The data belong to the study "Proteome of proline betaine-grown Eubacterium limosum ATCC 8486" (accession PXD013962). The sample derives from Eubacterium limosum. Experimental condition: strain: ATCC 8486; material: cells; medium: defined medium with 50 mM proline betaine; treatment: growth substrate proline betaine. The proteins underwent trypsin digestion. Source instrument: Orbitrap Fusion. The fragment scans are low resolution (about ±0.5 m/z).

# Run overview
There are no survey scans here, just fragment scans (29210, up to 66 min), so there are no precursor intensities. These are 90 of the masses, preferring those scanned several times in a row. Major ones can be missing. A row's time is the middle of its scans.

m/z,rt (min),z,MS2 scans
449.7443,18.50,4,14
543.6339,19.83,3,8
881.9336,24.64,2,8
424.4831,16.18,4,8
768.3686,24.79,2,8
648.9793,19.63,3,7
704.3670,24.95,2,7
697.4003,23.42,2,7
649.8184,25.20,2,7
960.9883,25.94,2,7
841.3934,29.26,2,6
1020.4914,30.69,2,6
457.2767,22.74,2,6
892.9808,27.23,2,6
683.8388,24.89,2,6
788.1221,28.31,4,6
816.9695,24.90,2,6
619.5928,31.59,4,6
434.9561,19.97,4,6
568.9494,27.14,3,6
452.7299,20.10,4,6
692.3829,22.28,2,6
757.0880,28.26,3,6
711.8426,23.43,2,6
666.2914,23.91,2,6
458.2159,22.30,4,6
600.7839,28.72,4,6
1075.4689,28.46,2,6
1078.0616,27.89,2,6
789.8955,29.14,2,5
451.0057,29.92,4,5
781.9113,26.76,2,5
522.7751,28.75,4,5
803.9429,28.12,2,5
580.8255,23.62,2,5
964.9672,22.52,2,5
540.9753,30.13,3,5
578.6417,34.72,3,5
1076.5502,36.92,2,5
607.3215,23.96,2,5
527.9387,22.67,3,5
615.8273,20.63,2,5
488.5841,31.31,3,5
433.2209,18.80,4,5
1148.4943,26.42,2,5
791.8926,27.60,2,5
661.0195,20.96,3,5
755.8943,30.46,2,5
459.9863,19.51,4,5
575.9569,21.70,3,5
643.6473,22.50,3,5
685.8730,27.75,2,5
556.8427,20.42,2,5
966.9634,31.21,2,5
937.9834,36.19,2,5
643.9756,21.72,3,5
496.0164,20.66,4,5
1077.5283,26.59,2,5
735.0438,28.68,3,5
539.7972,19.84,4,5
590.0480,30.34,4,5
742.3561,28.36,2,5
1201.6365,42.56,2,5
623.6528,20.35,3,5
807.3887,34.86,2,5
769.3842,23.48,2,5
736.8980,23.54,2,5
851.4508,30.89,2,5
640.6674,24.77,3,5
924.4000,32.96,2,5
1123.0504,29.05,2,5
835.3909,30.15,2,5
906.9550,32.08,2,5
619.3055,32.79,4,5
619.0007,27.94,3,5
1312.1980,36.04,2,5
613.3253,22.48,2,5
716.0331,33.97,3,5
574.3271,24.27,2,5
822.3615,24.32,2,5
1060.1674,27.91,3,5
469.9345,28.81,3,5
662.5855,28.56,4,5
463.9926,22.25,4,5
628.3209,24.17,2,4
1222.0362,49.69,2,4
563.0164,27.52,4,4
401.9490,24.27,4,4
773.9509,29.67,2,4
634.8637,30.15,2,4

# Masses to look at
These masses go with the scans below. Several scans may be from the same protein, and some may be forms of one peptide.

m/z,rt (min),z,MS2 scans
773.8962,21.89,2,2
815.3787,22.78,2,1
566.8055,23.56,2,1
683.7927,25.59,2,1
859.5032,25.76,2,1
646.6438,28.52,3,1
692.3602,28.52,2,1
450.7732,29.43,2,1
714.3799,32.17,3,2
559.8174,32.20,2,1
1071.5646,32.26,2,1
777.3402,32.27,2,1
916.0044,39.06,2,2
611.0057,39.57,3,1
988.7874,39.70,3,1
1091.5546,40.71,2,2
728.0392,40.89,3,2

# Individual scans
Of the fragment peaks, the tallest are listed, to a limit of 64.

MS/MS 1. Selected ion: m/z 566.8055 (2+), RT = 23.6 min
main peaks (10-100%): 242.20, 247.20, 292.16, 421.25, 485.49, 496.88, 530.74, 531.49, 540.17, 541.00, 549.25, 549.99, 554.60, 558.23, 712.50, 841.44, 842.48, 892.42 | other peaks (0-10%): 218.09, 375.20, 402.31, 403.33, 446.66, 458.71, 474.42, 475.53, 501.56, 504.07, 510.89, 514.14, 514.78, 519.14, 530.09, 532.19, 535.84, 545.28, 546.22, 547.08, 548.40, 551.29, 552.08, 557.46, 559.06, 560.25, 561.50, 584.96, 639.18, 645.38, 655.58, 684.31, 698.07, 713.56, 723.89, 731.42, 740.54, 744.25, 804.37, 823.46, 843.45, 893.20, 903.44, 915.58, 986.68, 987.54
Fragment assignments: 218.09 -> y2 +AK; 402.31 -> y4 +AL; 712.50 -> y6 +FY; 841.44 -> y7 +E; 485.49 -> y8^2 +K; 292.16 -> b2 +YK; 421.25 -> b3 +E; 731.42 -> b5 +FY; 915.58 -> b7 +AL; 986.68 -> b8 +A; 548.40 -> y5-NH3; 823.46 -> y7-H2O; 551.29 -> b4-NH3; 713.56 -> y6 isotope; 842.48 -> y7 isotope; 987.54 -> b8 isotope
Likeliest peptide: YKEFYALAK - 99%
From: FGGY-family carbohydrate kinase (PTZ04_09380, A0ABT5USJ1)

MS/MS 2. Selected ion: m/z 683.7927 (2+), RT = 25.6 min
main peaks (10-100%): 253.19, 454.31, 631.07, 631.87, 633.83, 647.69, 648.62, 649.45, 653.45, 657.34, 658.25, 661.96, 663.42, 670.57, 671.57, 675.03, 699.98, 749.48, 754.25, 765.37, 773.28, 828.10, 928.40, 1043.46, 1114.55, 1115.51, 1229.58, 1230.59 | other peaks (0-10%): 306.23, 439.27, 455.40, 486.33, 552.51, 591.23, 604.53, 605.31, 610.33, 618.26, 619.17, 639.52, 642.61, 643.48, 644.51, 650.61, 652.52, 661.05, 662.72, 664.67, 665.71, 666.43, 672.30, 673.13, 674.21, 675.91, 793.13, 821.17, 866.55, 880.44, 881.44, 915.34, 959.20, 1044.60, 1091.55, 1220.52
Fragment assignments: 439.27 -> y3 +YEK; 749.48 -> y5 +FY; 880.44 -> y6 +M; 1043.46 -> y7 +Y; 1114.55 -> y8 +A; 1229.58 -> y9 +D; 253.19 -> b2 +HD; 618.26 -> b5 +AYM; 765.37 -> b6 +F; 928.40 -> b7 +Y; 1091.55 -> b8 +Y; 1220.52 -> b9 +E; 306.23 -> b3-H2O; 675.03 -> precursor-H2O^2; 1044.60 -> y7 isotope; 1115.51 -> y8 isotope; 1230.59 -> y9 isotope
Likeliest peptide: HDAYMFYYEK - 99%
From: FGGY-family carbohydrate kinase (PTZ04_09380, A0ABT5USJ1)

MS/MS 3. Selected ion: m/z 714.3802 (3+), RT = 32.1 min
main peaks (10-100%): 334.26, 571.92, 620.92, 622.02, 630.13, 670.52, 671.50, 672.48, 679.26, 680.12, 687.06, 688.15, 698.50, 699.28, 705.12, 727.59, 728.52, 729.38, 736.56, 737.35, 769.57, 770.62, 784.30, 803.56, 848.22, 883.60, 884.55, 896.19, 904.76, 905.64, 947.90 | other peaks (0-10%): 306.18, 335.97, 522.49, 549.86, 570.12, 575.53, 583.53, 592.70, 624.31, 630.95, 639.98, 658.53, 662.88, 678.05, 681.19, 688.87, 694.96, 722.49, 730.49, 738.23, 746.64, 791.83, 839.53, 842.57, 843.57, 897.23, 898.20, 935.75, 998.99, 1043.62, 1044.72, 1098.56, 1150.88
Fragment assignments: 670.52 -> y6; 335.97 -> y6^2; 769.57 -> y7 +V; 883.60 -> y8 +N; 1043.62 -> y9 +C(+57.02); 522.49 -> y9^2; 571.92 -> y10^2 +V; 784.30 -> y14^2; 848.22 -> y15^2 +Q; 904.76 -> y16^2 +L; 334.26 -> b2 +FW; 1098.56 -> b9; 549.86 -> b9^2; 630.13 -> b10^2 +C(+57.02); 687.06 -> b11^2 +N; 736.56 -> b12^2 +V; 898.20 -> b15^2 +PII; 947.90 -> b16^2 +V; 678.05 -> b11-H2O^2; 727.59 -> b12-H2O^2; 306.18 -> a2; 671.50 -> y6 isotope
Likeliest peptide: FWLQTHADVC(+57.02)NVPIIVTK - 99%
From: FGGY-family carbohydrate kinase (PTZ04_09380, A0ABT5USJ1)

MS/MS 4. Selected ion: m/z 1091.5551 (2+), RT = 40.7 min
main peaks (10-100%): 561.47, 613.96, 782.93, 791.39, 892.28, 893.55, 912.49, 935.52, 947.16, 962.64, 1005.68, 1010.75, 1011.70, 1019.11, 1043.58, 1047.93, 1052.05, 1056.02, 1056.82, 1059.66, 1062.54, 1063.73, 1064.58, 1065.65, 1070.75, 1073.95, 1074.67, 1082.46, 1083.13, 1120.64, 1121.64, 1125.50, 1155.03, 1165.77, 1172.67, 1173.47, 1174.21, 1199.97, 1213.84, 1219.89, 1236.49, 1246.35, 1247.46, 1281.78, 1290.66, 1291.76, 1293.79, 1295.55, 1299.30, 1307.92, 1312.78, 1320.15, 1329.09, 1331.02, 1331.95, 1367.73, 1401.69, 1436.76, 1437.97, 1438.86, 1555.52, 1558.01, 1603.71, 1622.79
Fragment assignments: 561.47 -> y4; 791.39 -> y6 +TE; 1005.68 -> y8 +LT; 1120.64 -> y9 +D; 1219.89 -> y10 +V; 1437.97 -> y12 +FA; 1062.54 -> b10; 1603.71 -> b15-H2O; 892.28 -> b8 or y7; 1290.66 -> y11 or b12; 1082.46 -> precursor-H2O^2; 1063.73 -> b10 isotope; 1121.64 -> y9 isotope; 1438.86 -> y12 isotope
Likeliest peptide: SLLDSTQFAVDLTTEC(+57.02)ILR - 99%
From: pyridoxal kinase (B2M23_18335, A0AAC9QX33)

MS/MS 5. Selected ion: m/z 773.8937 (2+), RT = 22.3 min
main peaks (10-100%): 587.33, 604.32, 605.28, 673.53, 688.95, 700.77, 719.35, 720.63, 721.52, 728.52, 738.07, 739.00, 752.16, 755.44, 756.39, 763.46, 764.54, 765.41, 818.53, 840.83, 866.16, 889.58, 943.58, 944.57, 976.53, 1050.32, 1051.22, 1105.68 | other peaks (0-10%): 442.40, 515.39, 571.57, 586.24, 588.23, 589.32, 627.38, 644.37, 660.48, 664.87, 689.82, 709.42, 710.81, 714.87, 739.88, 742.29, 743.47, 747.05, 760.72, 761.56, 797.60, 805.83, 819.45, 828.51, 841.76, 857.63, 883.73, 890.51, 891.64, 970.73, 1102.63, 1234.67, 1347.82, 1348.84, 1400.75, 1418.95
Fragment assignments: 604.32 -> y5; 719.35 -> y6 +D; 889.58 -> y8 +GI; 976.53 -> y9 +S; 1105.68 -> y10 +E; 1234.67 -> y11 +E; 1347.82 -> y12 +I; 442.40 -> b4; 828.51 -> b8; 943.58 -> b9 +D; 644.37 -> b12^2 +PSC(+57.02); 587.33 -> y5-NH3; 588.23 -> y5-NH3 isotope; 605.28 -> y5 isotope; 890.51 -> y8 isotope; 944.57 -> b9 isotope; 1348.84 -> y12 isotope
Likeliest peptide: KAIEESGIDPSC(+57.02)IK - 99%
From: FGGY-family carbohydrate kinase (PTZ04_09380, A0ABT5USJ1)

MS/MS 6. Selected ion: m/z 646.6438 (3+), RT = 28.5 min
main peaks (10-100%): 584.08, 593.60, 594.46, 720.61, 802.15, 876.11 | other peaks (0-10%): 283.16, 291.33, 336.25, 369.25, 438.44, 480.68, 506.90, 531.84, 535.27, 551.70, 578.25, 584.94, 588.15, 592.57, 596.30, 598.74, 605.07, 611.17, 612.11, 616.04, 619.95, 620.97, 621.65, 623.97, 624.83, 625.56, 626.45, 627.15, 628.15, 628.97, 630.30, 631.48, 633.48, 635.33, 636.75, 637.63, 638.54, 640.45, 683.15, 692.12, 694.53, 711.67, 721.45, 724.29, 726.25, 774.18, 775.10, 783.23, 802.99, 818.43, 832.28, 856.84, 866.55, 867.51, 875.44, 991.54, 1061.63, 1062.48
Fragment assignments: 774.18 -> y6; 635.33 -> y11^2; 692.12 -> y12^2 +L; 720.61 -> y13^2 +G; 802.15 -> y14^2 +Y; 584.08 -> y15^3 +F; 626.45 -> y11-H2O^2; 775.10 -> y6 isotope
Likeliest peptide: GMFYGLSLGHTPAHMYR - 99%
From: FGGY-family carbohydrate kinase (PTZ04_09380, A0ABT5USJ1)

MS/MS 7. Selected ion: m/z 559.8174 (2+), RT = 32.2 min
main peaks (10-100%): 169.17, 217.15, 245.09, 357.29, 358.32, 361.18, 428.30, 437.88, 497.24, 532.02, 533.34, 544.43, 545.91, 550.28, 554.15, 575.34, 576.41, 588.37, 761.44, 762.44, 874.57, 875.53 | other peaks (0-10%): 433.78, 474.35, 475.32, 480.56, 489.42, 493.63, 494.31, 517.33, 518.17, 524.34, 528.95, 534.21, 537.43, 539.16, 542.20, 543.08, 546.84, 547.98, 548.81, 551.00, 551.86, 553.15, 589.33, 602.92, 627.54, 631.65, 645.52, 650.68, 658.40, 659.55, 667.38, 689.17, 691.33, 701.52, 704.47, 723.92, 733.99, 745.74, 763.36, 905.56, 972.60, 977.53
Fragment assignments: 357.29 -> y3 +PLK; 428.30 -> y4 +A; 575.34 -> y5 +F; 704.47 -> y6 +E; 761.44 -> y7 +G; 874.57 -> y8 +L; 437.88 -> y8^2; 245.09 -> b2 +IM; 544.43 -> b5 +LGE; 691.33 -> b6 +F; 762.44 -> b7 +A; 972.60 -> b9 +PL; 217.15 -> a2; 551.00 -> precursor-H2O^2; 763.36 -> b7 isotope; 875.53 -> y8 isotope
Likeliest peptide: IMLGEFAPLK - 99%
From: RNA-binding protein (B2M23_10100, A0AAC9QU67)

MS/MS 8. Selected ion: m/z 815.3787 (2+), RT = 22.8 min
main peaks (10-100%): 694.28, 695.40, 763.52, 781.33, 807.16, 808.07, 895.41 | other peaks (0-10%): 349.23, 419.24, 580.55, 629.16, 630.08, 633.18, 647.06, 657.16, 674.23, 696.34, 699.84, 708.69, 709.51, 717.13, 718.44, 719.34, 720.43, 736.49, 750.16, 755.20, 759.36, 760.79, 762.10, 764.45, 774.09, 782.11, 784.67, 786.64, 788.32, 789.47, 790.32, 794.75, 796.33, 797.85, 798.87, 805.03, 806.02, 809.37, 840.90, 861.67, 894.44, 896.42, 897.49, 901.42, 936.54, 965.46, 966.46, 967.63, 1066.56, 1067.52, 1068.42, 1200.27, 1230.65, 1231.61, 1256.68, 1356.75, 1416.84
Fragment assignments: 349.23 -> y3 +SSR; 694.28 -> y6 +NC(+57.02)A; 894.44 -> y8 +SI; 965.46 -> y9 +A; 1066.56 -> y10 +T; 736.49 -> b7; 936.54 -> b9 +SI; 789.47 -> y7-H2O; 718.44 -> b7-H2O; 807.16 -> precursor-NH3^2
Likeliest peptide: LTGEYTASINC(+57.02)ASSR - 99%
From: FGGY-family carbohydrate kinase (PTZ04_09380, A0ABT5USJ1)

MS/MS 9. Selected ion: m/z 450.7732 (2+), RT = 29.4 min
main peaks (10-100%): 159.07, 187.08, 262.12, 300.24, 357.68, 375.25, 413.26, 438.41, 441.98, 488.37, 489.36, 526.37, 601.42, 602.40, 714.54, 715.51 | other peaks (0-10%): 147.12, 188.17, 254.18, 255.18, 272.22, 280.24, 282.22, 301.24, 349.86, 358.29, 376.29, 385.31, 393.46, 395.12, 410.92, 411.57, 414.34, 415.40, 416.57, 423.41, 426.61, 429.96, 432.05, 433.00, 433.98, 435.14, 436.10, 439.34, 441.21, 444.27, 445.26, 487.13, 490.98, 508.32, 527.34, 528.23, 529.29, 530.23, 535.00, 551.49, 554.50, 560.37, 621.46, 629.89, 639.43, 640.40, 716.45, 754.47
Fragment assignments: 147.12 -> y1 +K; 262.12 -> y2 +D; 375.25 -> y3 +L; 488.37 -> y4 +I; 601.42 -> y5 +L; 714.54 -> y6 +L; 357.68 -> y6^2; 187.08 -> b2 +DA; 300.24 -> b3 +L; 413.26 -> b4 +L; 526.37 -> b5 +I; 639.43 -> b6 +L; 754.47 -> b7 +D; 282.22 -> b3-H2O; 508.32 -> b5-H2O; 621.46 -> b6-H2O; 159.07 -> a2; 272.22 -> a3; 385.31 -> a4; 441.98 -> precursor-H2O^2; 376.29 -> y3 isotope; 414.34 -> b4 isotope; 489.36 -> y4 isotope; 527.34 -> b5 isotope; 602.40 -> y5 isotope; 640.40 -> b6 isotope; 715.51 -> y6 isotope
Likeliest peptide: DALLILDK - 99%
From: RNA-binding protein (B2M23_10100, A0AAC9QU67)

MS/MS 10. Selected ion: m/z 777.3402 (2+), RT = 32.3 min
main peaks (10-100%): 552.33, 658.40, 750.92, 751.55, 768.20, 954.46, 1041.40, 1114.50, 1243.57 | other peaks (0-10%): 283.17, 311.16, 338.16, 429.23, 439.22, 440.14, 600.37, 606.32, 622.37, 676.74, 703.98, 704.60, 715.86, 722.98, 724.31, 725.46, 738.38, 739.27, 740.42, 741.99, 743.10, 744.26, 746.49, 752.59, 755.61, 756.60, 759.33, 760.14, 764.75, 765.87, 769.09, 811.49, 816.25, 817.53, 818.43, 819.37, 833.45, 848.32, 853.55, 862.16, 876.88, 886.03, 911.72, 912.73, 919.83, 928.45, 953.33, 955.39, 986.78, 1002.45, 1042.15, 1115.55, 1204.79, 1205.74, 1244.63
Fragment assignments: 338.16 -> y2 +YR; 439.22 -> y3 +T; 552.33 -> y4 +L; 738.38 -> y5 +W; 853.55 -> y6 +D; 954.46 -> y7 +T; 1114.50 -> y8 +C(+57.02); 1243.57 -> y9 +E; 622.37 -> y9^2; 311.16 -> b2 +FY; 440.14 -> b3 +E; 600.37 -> b4 +C(+57.02); 816.25 -> b6 +TD; 1002.45 -> b7 +W; 283.17 -> a2; 768.20 -> precursor-H2O^2; 739.27 -> y5 isotope; 955.39 -> y7 isotope; 1244.63 -> y9 isotope
Likeliest peptide: FYEC(+57.02)TDWLTYR - 99%
From: FGGY-family carbohydrate kinase (PTZ04_09380, A0ABT5USJ1)

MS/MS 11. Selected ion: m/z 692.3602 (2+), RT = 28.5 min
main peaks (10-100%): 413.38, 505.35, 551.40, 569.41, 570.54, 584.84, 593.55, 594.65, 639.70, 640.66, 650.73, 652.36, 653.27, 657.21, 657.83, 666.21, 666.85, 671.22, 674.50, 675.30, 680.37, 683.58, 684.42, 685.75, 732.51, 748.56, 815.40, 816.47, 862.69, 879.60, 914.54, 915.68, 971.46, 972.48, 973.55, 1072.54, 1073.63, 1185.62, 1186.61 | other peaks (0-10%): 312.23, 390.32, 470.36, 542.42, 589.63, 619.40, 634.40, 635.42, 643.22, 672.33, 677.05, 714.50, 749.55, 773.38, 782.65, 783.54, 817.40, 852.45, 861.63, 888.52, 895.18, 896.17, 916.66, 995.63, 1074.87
Fragment assignments: 390.32 -> y3 +NEK; 505.35 -> y4 +D; 652.36 -> y5 +F; 815.40 -> y6 +Y; 914.54 -> y7 +V; 971.46 -> y8 +G; 1072.54 -> y9 +T; 1185.62 -> y10 +L; 593.55 -> y10^2; 312.23 -> b3 +VVL; 413.38 -> b4 +T; 470.36 -> b5 +G; 569.41 -> b6 +V; 732.51 -> b7 +Y; 879.60 -> b8 +F; 551.40 -> b6-H2O; 714.50 -> b7-H2O; 861.63 -> b8-H2O; 683.58 -> precursor-H2O^2; 570.54 -> b6 isotope; 816.47 -> y6 isotope; 972.48 -> y8 isotope; 1073.63 -> y9 isotope; 1186.61 -> y10 isotope
Likeliest peptide: VVLTGVYFDNEK - 99%
From: pyridoxal kinase (B2M23_18335, A0AAC9QX33)

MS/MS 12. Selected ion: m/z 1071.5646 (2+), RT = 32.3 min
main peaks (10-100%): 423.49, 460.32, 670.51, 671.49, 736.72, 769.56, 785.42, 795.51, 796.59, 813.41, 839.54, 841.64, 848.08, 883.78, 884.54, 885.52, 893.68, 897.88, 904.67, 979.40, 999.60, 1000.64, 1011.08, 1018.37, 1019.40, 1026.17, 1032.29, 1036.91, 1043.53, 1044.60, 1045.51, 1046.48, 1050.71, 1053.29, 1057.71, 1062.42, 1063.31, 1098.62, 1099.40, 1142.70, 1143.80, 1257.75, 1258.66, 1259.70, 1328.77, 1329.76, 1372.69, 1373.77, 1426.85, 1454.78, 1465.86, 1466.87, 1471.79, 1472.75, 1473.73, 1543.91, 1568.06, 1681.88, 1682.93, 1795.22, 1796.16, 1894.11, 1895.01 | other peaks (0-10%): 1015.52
Fragment assignments: 460.32 -> y4; 670.51 -> y6 +PI; 769.56 -> y7 +V; 883.78 -> y8 +N; 1043.53 -> y9 +C(+57.02); 1142.70 -> y10 +V; 1257.75 -> y11 +D; 1328.77 -> y12 +A; 1465.86 -> y13 +H; 848.08 -> y15^2 +QT; 904.67 -> y16^2 +L; 813.41 -> b6; 884.54 -> b7 +A; 999.60 -> b8 +D; 1098.62 -> b9 +V; 1258.66 -> b10 +C(+57.02); 1372.69 -> b11 +N; 1471.79 -> b12 +V; 1681.88 -> b14 +PI; 841.64 -> b14^2; 1894.11 -> b16 +IV; 795.51 -> b6-H2O; 796.59 -> b6-NH3; 1454.78 -> b12-NH3; 1062.42 -> precursor-H2O^2; 671.49 -> y6 isotope; 885.52 -> b7 isotope; 1000.64 -> b8 isotope; 1044.60 -> y9 isotope; 1259.70 -> b10 isotope; 1373.77 -> b11 isotope; 1466.87 -> y13 isotope; 1472.75 -> b12 isotope; 1682.93 -> b14 isotope; 1895.01 -> b16 isotope
Likeliest peptide: FWLQTHADVC(+57.02)NVPIIVTK isolated at M+1 - 99%
From: FGGY-family carbohydrate kinase (PTZ04_09380, A0ABT5USJ1)

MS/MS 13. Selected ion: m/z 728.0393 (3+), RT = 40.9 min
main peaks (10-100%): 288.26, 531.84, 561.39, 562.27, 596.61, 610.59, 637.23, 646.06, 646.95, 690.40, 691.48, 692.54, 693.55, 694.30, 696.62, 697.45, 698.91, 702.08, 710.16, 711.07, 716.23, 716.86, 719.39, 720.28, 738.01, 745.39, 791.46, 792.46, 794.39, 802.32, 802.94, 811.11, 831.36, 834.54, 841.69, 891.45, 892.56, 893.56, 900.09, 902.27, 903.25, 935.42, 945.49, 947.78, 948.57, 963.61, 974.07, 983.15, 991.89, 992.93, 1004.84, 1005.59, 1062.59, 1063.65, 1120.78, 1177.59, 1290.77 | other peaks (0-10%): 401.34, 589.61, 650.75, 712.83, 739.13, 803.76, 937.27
Same neutral mass as scan 4, in a different charge state and at about the same time. Shared peaks include scan 4's b10, y4, y6 and y8.
Fragment assignments: 288.26 -> y2 +LR; 401.34 -> y3 +I; 561.39 -> y4 +C(+57.02); 690.40 -> y5 +E; 791.46 -> y6 +T; 1005.59 -> y8 +LT; 610.59 -> y10^2 +VD; 719.39 -> y12^2 +FA; 991.89 -> y17^2; 745.39 -> b7; 963.61 -> b9 +FA; 1062.59 -> b10 +V; 531.84 -> b10^2; 1177.59 -> b11 +D; 589.61 -> b11^2; 696.62 -> b13^2 +LT; 891.45 -> b16^2 +TEC(+57.02); 1004.84 -> b18^2 +IL; 945.49 -> b9-H2O; 738.01 -> b14-H2O^2; 646.06 -> y11^2 or b12^2; 892.56 -> y7 or b8; 1290.77 -> y11 or b12; 562.27 -> y4 isotope; 691.48 -> y5 isotope; 1063.65 -> b10 isotope
Likeliest peptide: SLLDSTQFAVDLTTEC(+57.02)ILR - 99%
From: pyridoxal kinase (B2M23_18335, A0AAC9QX33)

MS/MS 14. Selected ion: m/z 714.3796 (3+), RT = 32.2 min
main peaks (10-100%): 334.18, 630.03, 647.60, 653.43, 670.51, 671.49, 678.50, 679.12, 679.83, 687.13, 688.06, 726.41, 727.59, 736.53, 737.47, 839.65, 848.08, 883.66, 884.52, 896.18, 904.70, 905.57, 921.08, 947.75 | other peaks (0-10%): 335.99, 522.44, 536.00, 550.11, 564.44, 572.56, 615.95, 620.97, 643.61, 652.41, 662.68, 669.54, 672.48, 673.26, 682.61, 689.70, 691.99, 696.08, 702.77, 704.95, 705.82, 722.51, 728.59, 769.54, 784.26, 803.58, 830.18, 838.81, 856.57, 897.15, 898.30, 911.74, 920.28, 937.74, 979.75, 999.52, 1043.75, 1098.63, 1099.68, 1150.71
Same precursor as scan 3 and at about the same time. Shared peaks include that scan's y6^2, y7, y8, y9, y9^2, y14^2, y15^2 and y16^2.
Fragment assignments: 670.51 -> y6; 335.99 -> y6^2; 769.54 -> y7 +V; 883.66 -> y8 +N; 1043.75 -> y9 +C(+57.02); 522.44 -> y9^2; 784.26 -> y14^2; 848.08 -> y15^2 +Q; 904.70 -> y16^2 +L; 334.18 -> b2 +FW; 999.52 -> b8; 1098.63 -> b9 +V; 550.11 -> b9^2; 687.13 -> b11^2 +C(+57.02)N; 736.53 -> b12^2 +V; 898.30 -> b15^2 +PII; 947.75 -> b16^2 +V; 652.41 -> y6-H2O; 653.43 -> y6-NH3; 727.59 -> b12-H2O^2; 671.49 -> y6 isotope; 1099.68 -> b9 isotope
Likeliest peptide: FWLQTHADVC(+57.02)NVPIIVTK - 99%
From: FGGY-family carbohydrate kinase (PTZ04_09380, A0ABT5USJ1)

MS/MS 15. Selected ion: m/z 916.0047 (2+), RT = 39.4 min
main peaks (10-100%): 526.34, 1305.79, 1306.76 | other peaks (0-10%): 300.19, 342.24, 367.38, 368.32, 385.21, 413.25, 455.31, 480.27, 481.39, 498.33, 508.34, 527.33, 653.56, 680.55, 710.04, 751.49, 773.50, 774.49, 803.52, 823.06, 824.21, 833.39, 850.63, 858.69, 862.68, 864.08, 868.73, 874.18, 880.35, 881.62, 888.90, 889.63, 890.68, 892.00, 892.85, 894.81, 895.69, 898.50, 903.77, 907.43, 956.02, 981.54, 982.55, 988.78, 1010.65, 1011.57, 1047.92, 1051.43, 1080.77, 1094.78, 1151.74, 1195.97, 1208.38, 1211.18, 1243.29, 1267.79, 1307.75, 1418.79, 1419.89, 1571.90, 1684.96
Fragment assignments: 680.55 -> y5; 751.49 -> y6 +A; 981.54 -> y8 +TE; 1305.79 -> y11 +PNI; 653.56 -> y11^2; 1418.79 -> y12 +L; 710.04 -> y12^2; 823.06 -> y14^2 +LL; 300.19 -> b3 +ADL; 413.25 -> b4 +L; 526.34 -> b5 +L; 850.63 -> b8 +PNI; 1571.90 -> b14; 1684.96 -> b15 +L; 498.33 -> a5; 527.33 -> b5 isotope; 982.55 -> y8 isotope; 1306.76 -> y11 isotope; 1419.89 -> y12 isotope
Likeliest peptide: ADLLLPNITEAC(+57.02)FLLK - 99%
From: pyridoxal kinase (B2M23_18335, A0AAC9QX33)

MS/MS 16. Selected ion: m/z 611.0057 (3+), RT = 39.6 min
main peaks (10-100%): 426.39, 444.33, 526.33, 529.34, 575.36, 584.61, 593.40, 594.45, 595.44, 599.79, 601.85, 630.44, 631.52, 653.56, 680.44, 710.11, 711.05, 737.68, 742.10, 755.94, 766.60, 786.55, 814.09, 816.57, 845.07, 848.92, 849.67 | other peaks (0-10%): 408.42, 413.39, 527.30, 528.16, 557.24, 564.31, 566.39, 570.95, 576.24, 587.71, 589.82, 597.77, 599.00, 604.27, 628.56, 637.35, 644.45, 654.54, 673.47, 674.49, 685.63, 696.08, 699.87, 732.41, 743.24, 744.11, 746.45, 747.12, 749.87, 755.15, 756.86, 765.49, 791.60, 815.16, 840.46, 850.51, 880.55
Same neutral mass as scan 15, at another charge and at about the same time. The peaks in common include that scan's b4, b5, y5, y11^2 and y12^2.
Fragment assignments: 680.44 -> y5; 653.56 -> y11^2; 710.11 -> y12^2 +L; 766.60 -> y13^2 +L; 413.39 -> b4; 526.33 -> b5 +L; 737.68 -> b7 +PN; 786.55 -> b14^2; 527.30 -> b5 isotope
Likeliest peptide: ADLLLPNITEAC(+57.02)FLLK - 90%
From: pyridoxal kinase (B2M23_18335, A0AAC9QX33)

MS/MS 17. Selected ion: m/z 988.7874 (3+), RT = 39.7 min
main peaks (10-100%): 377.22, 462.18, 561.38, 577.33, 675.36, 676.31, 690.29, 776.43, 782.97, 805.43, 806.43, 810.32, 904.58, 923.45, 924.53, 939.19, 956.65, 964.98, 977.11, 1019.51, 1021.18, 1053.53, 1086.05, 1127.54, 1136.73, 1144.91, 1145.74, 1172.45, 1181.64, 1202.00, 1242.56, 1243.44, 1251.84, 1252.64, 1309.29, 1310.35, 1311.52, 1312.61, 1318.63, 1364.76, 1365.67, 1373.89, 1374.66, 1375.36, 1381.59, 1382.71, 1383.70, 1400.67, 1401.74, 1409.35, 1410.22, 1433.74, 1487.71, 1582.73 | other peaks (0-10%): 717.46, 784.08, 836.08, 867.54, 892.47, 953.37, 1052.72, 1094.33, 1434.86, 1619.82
Fragment assignments: -
Likeliest peptide: unassigned

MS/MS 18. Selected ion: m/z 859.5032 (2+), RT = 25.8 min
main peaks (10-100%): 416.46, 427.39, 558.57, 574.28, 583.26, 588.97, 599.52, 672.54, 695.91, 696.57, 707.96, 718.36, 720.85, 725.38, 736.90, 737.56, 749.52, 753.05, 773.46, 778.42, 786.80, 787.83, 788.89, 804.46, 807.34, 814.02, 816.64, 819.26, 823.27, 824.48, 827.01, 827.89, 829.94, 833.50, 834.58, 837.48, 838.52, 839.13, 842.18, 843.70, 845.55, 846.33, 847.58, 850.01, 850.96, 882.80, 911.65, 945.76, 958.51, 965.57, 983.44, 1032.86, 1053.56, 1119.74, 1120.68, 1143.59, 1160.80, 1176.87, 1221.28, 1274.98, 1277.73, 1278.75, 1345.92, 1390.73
Fragment assignments: 558.57 -> y5; 945.76 -> y8 +HLH; 1032.86 -> y9 +S; 1119.74 -> y10 +S; 1176.87 -> y11 +G; 588.97 -> y11^2; 1277.73 -> y12 +T; 1390.73 -> y13 +I; 599.52 -> b6; 773.46 -> b8 +SS; 1160.80 -> b11 +HLH; 786.80 -> b15^2; 427.39 -> y4-H2O; 850.96 -> precursor-H2O^2; 1278.75 -> y12 isotope
Likeliest peptide: LTLITGSSHLHIAQVK - 99%
From: FGGY-family carbohydrate kinase (PTZ04_09380, A0ABT5USJ1)

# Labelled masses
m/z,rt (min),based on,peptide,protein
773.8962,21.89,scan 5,KAIEESGIDPSC(+57.02)IK,FGGY-family carbohydrate kinase (A0ABT5USJ1)
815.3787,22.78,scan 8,LTGEYTASINC(+57.02)ASSR,FGGY-family carbohydrate kinase (A0ABT5USJ1)
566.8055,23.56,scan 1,YKEFYALAK,FGGY-family carbohydrate kinase (A0ABT5USJ1)
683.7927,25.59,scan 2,HDAYMFYYEK,FGGY-family carbohydrate kinase (A0ABT5USJ1)
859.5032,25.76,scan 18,LTLITGSSHLHIAQVK,FGGY-family carbohydrate kinase (A0ABT5USJ1)
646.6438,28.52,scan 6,GMFYGLSLGHTPAHMYR,FGGY-family carbohydrate kinase (A0ABT5USJ1)
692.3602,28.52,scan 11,VVLTGVYFDNEK,pyridoxal kinase (A0AAC9QX33)
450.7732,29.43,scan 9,DALLILDK,RNA-binding protein (A0AAC9QU67)
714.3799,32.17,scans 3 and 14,FWLQTHADVC(+57.02)NVPIIVTK,FGGY-family carbohydrate kinase (A0ABT5USJ1)
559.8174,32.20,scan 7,IMLGEFAPLK,RNA-binding protein (A0AAC9QU67)
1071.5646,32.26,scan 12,FWLQTHADVC(+57.02)NVPIIVTK isolated at M+1,FGGY-family carbohydrate kinase (A0ABT5USJ1)
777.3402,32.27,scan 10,FYEC(+57.02)TDWLTYR,FGGY-family carbohydrate kinase (A0ABT5USJ1)
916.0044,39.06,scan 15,ADLLLPNITEAC(+57.02)FLLK,pyridoxal kinase (A0AAC9QX33)
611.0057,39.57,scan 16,ADLLLPNITEAC(+57.02)FLLK,pyridoxal kinase (A0AAC9QX33)
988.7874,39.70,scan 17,unlabelled,-
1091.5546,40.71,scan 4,SLLDSTQFAVDLTTEC(+57.02)ILR,pyridoxal kinase (A0AAC9QX33)
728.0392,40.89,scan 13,SLLDSTQFAVDLTTEC(+57.02)ILR,pyridoxal kinase (A0AAC9QX33)

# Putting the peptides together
- Scans 1, 2, 3, 5, 6, 8, 10, 12, 14 and 18: 8 peptides of FGGY-family carbohydrate kinase (PTZ04_09380, A0ABT5USJ1). These scans cover residues 63-76, 157-182, 261-276, 370-386, 424-441 and 485-503 of its 513 residues.
- Scans 4, 11, 13, 15 and 16: 3 peptides of pyridoxal kinase (B2M23_18335, A0AAC9QX33). These scans cover residues 146-161, 189-200 and 245-263 of its 291 residues.
- Scans 7 and 9: 2 peptides of RNA-binding protein (B2M23_10100, A0AAC9QU67). These scans cover residues 73-82 and 220-227 of its 282 residues.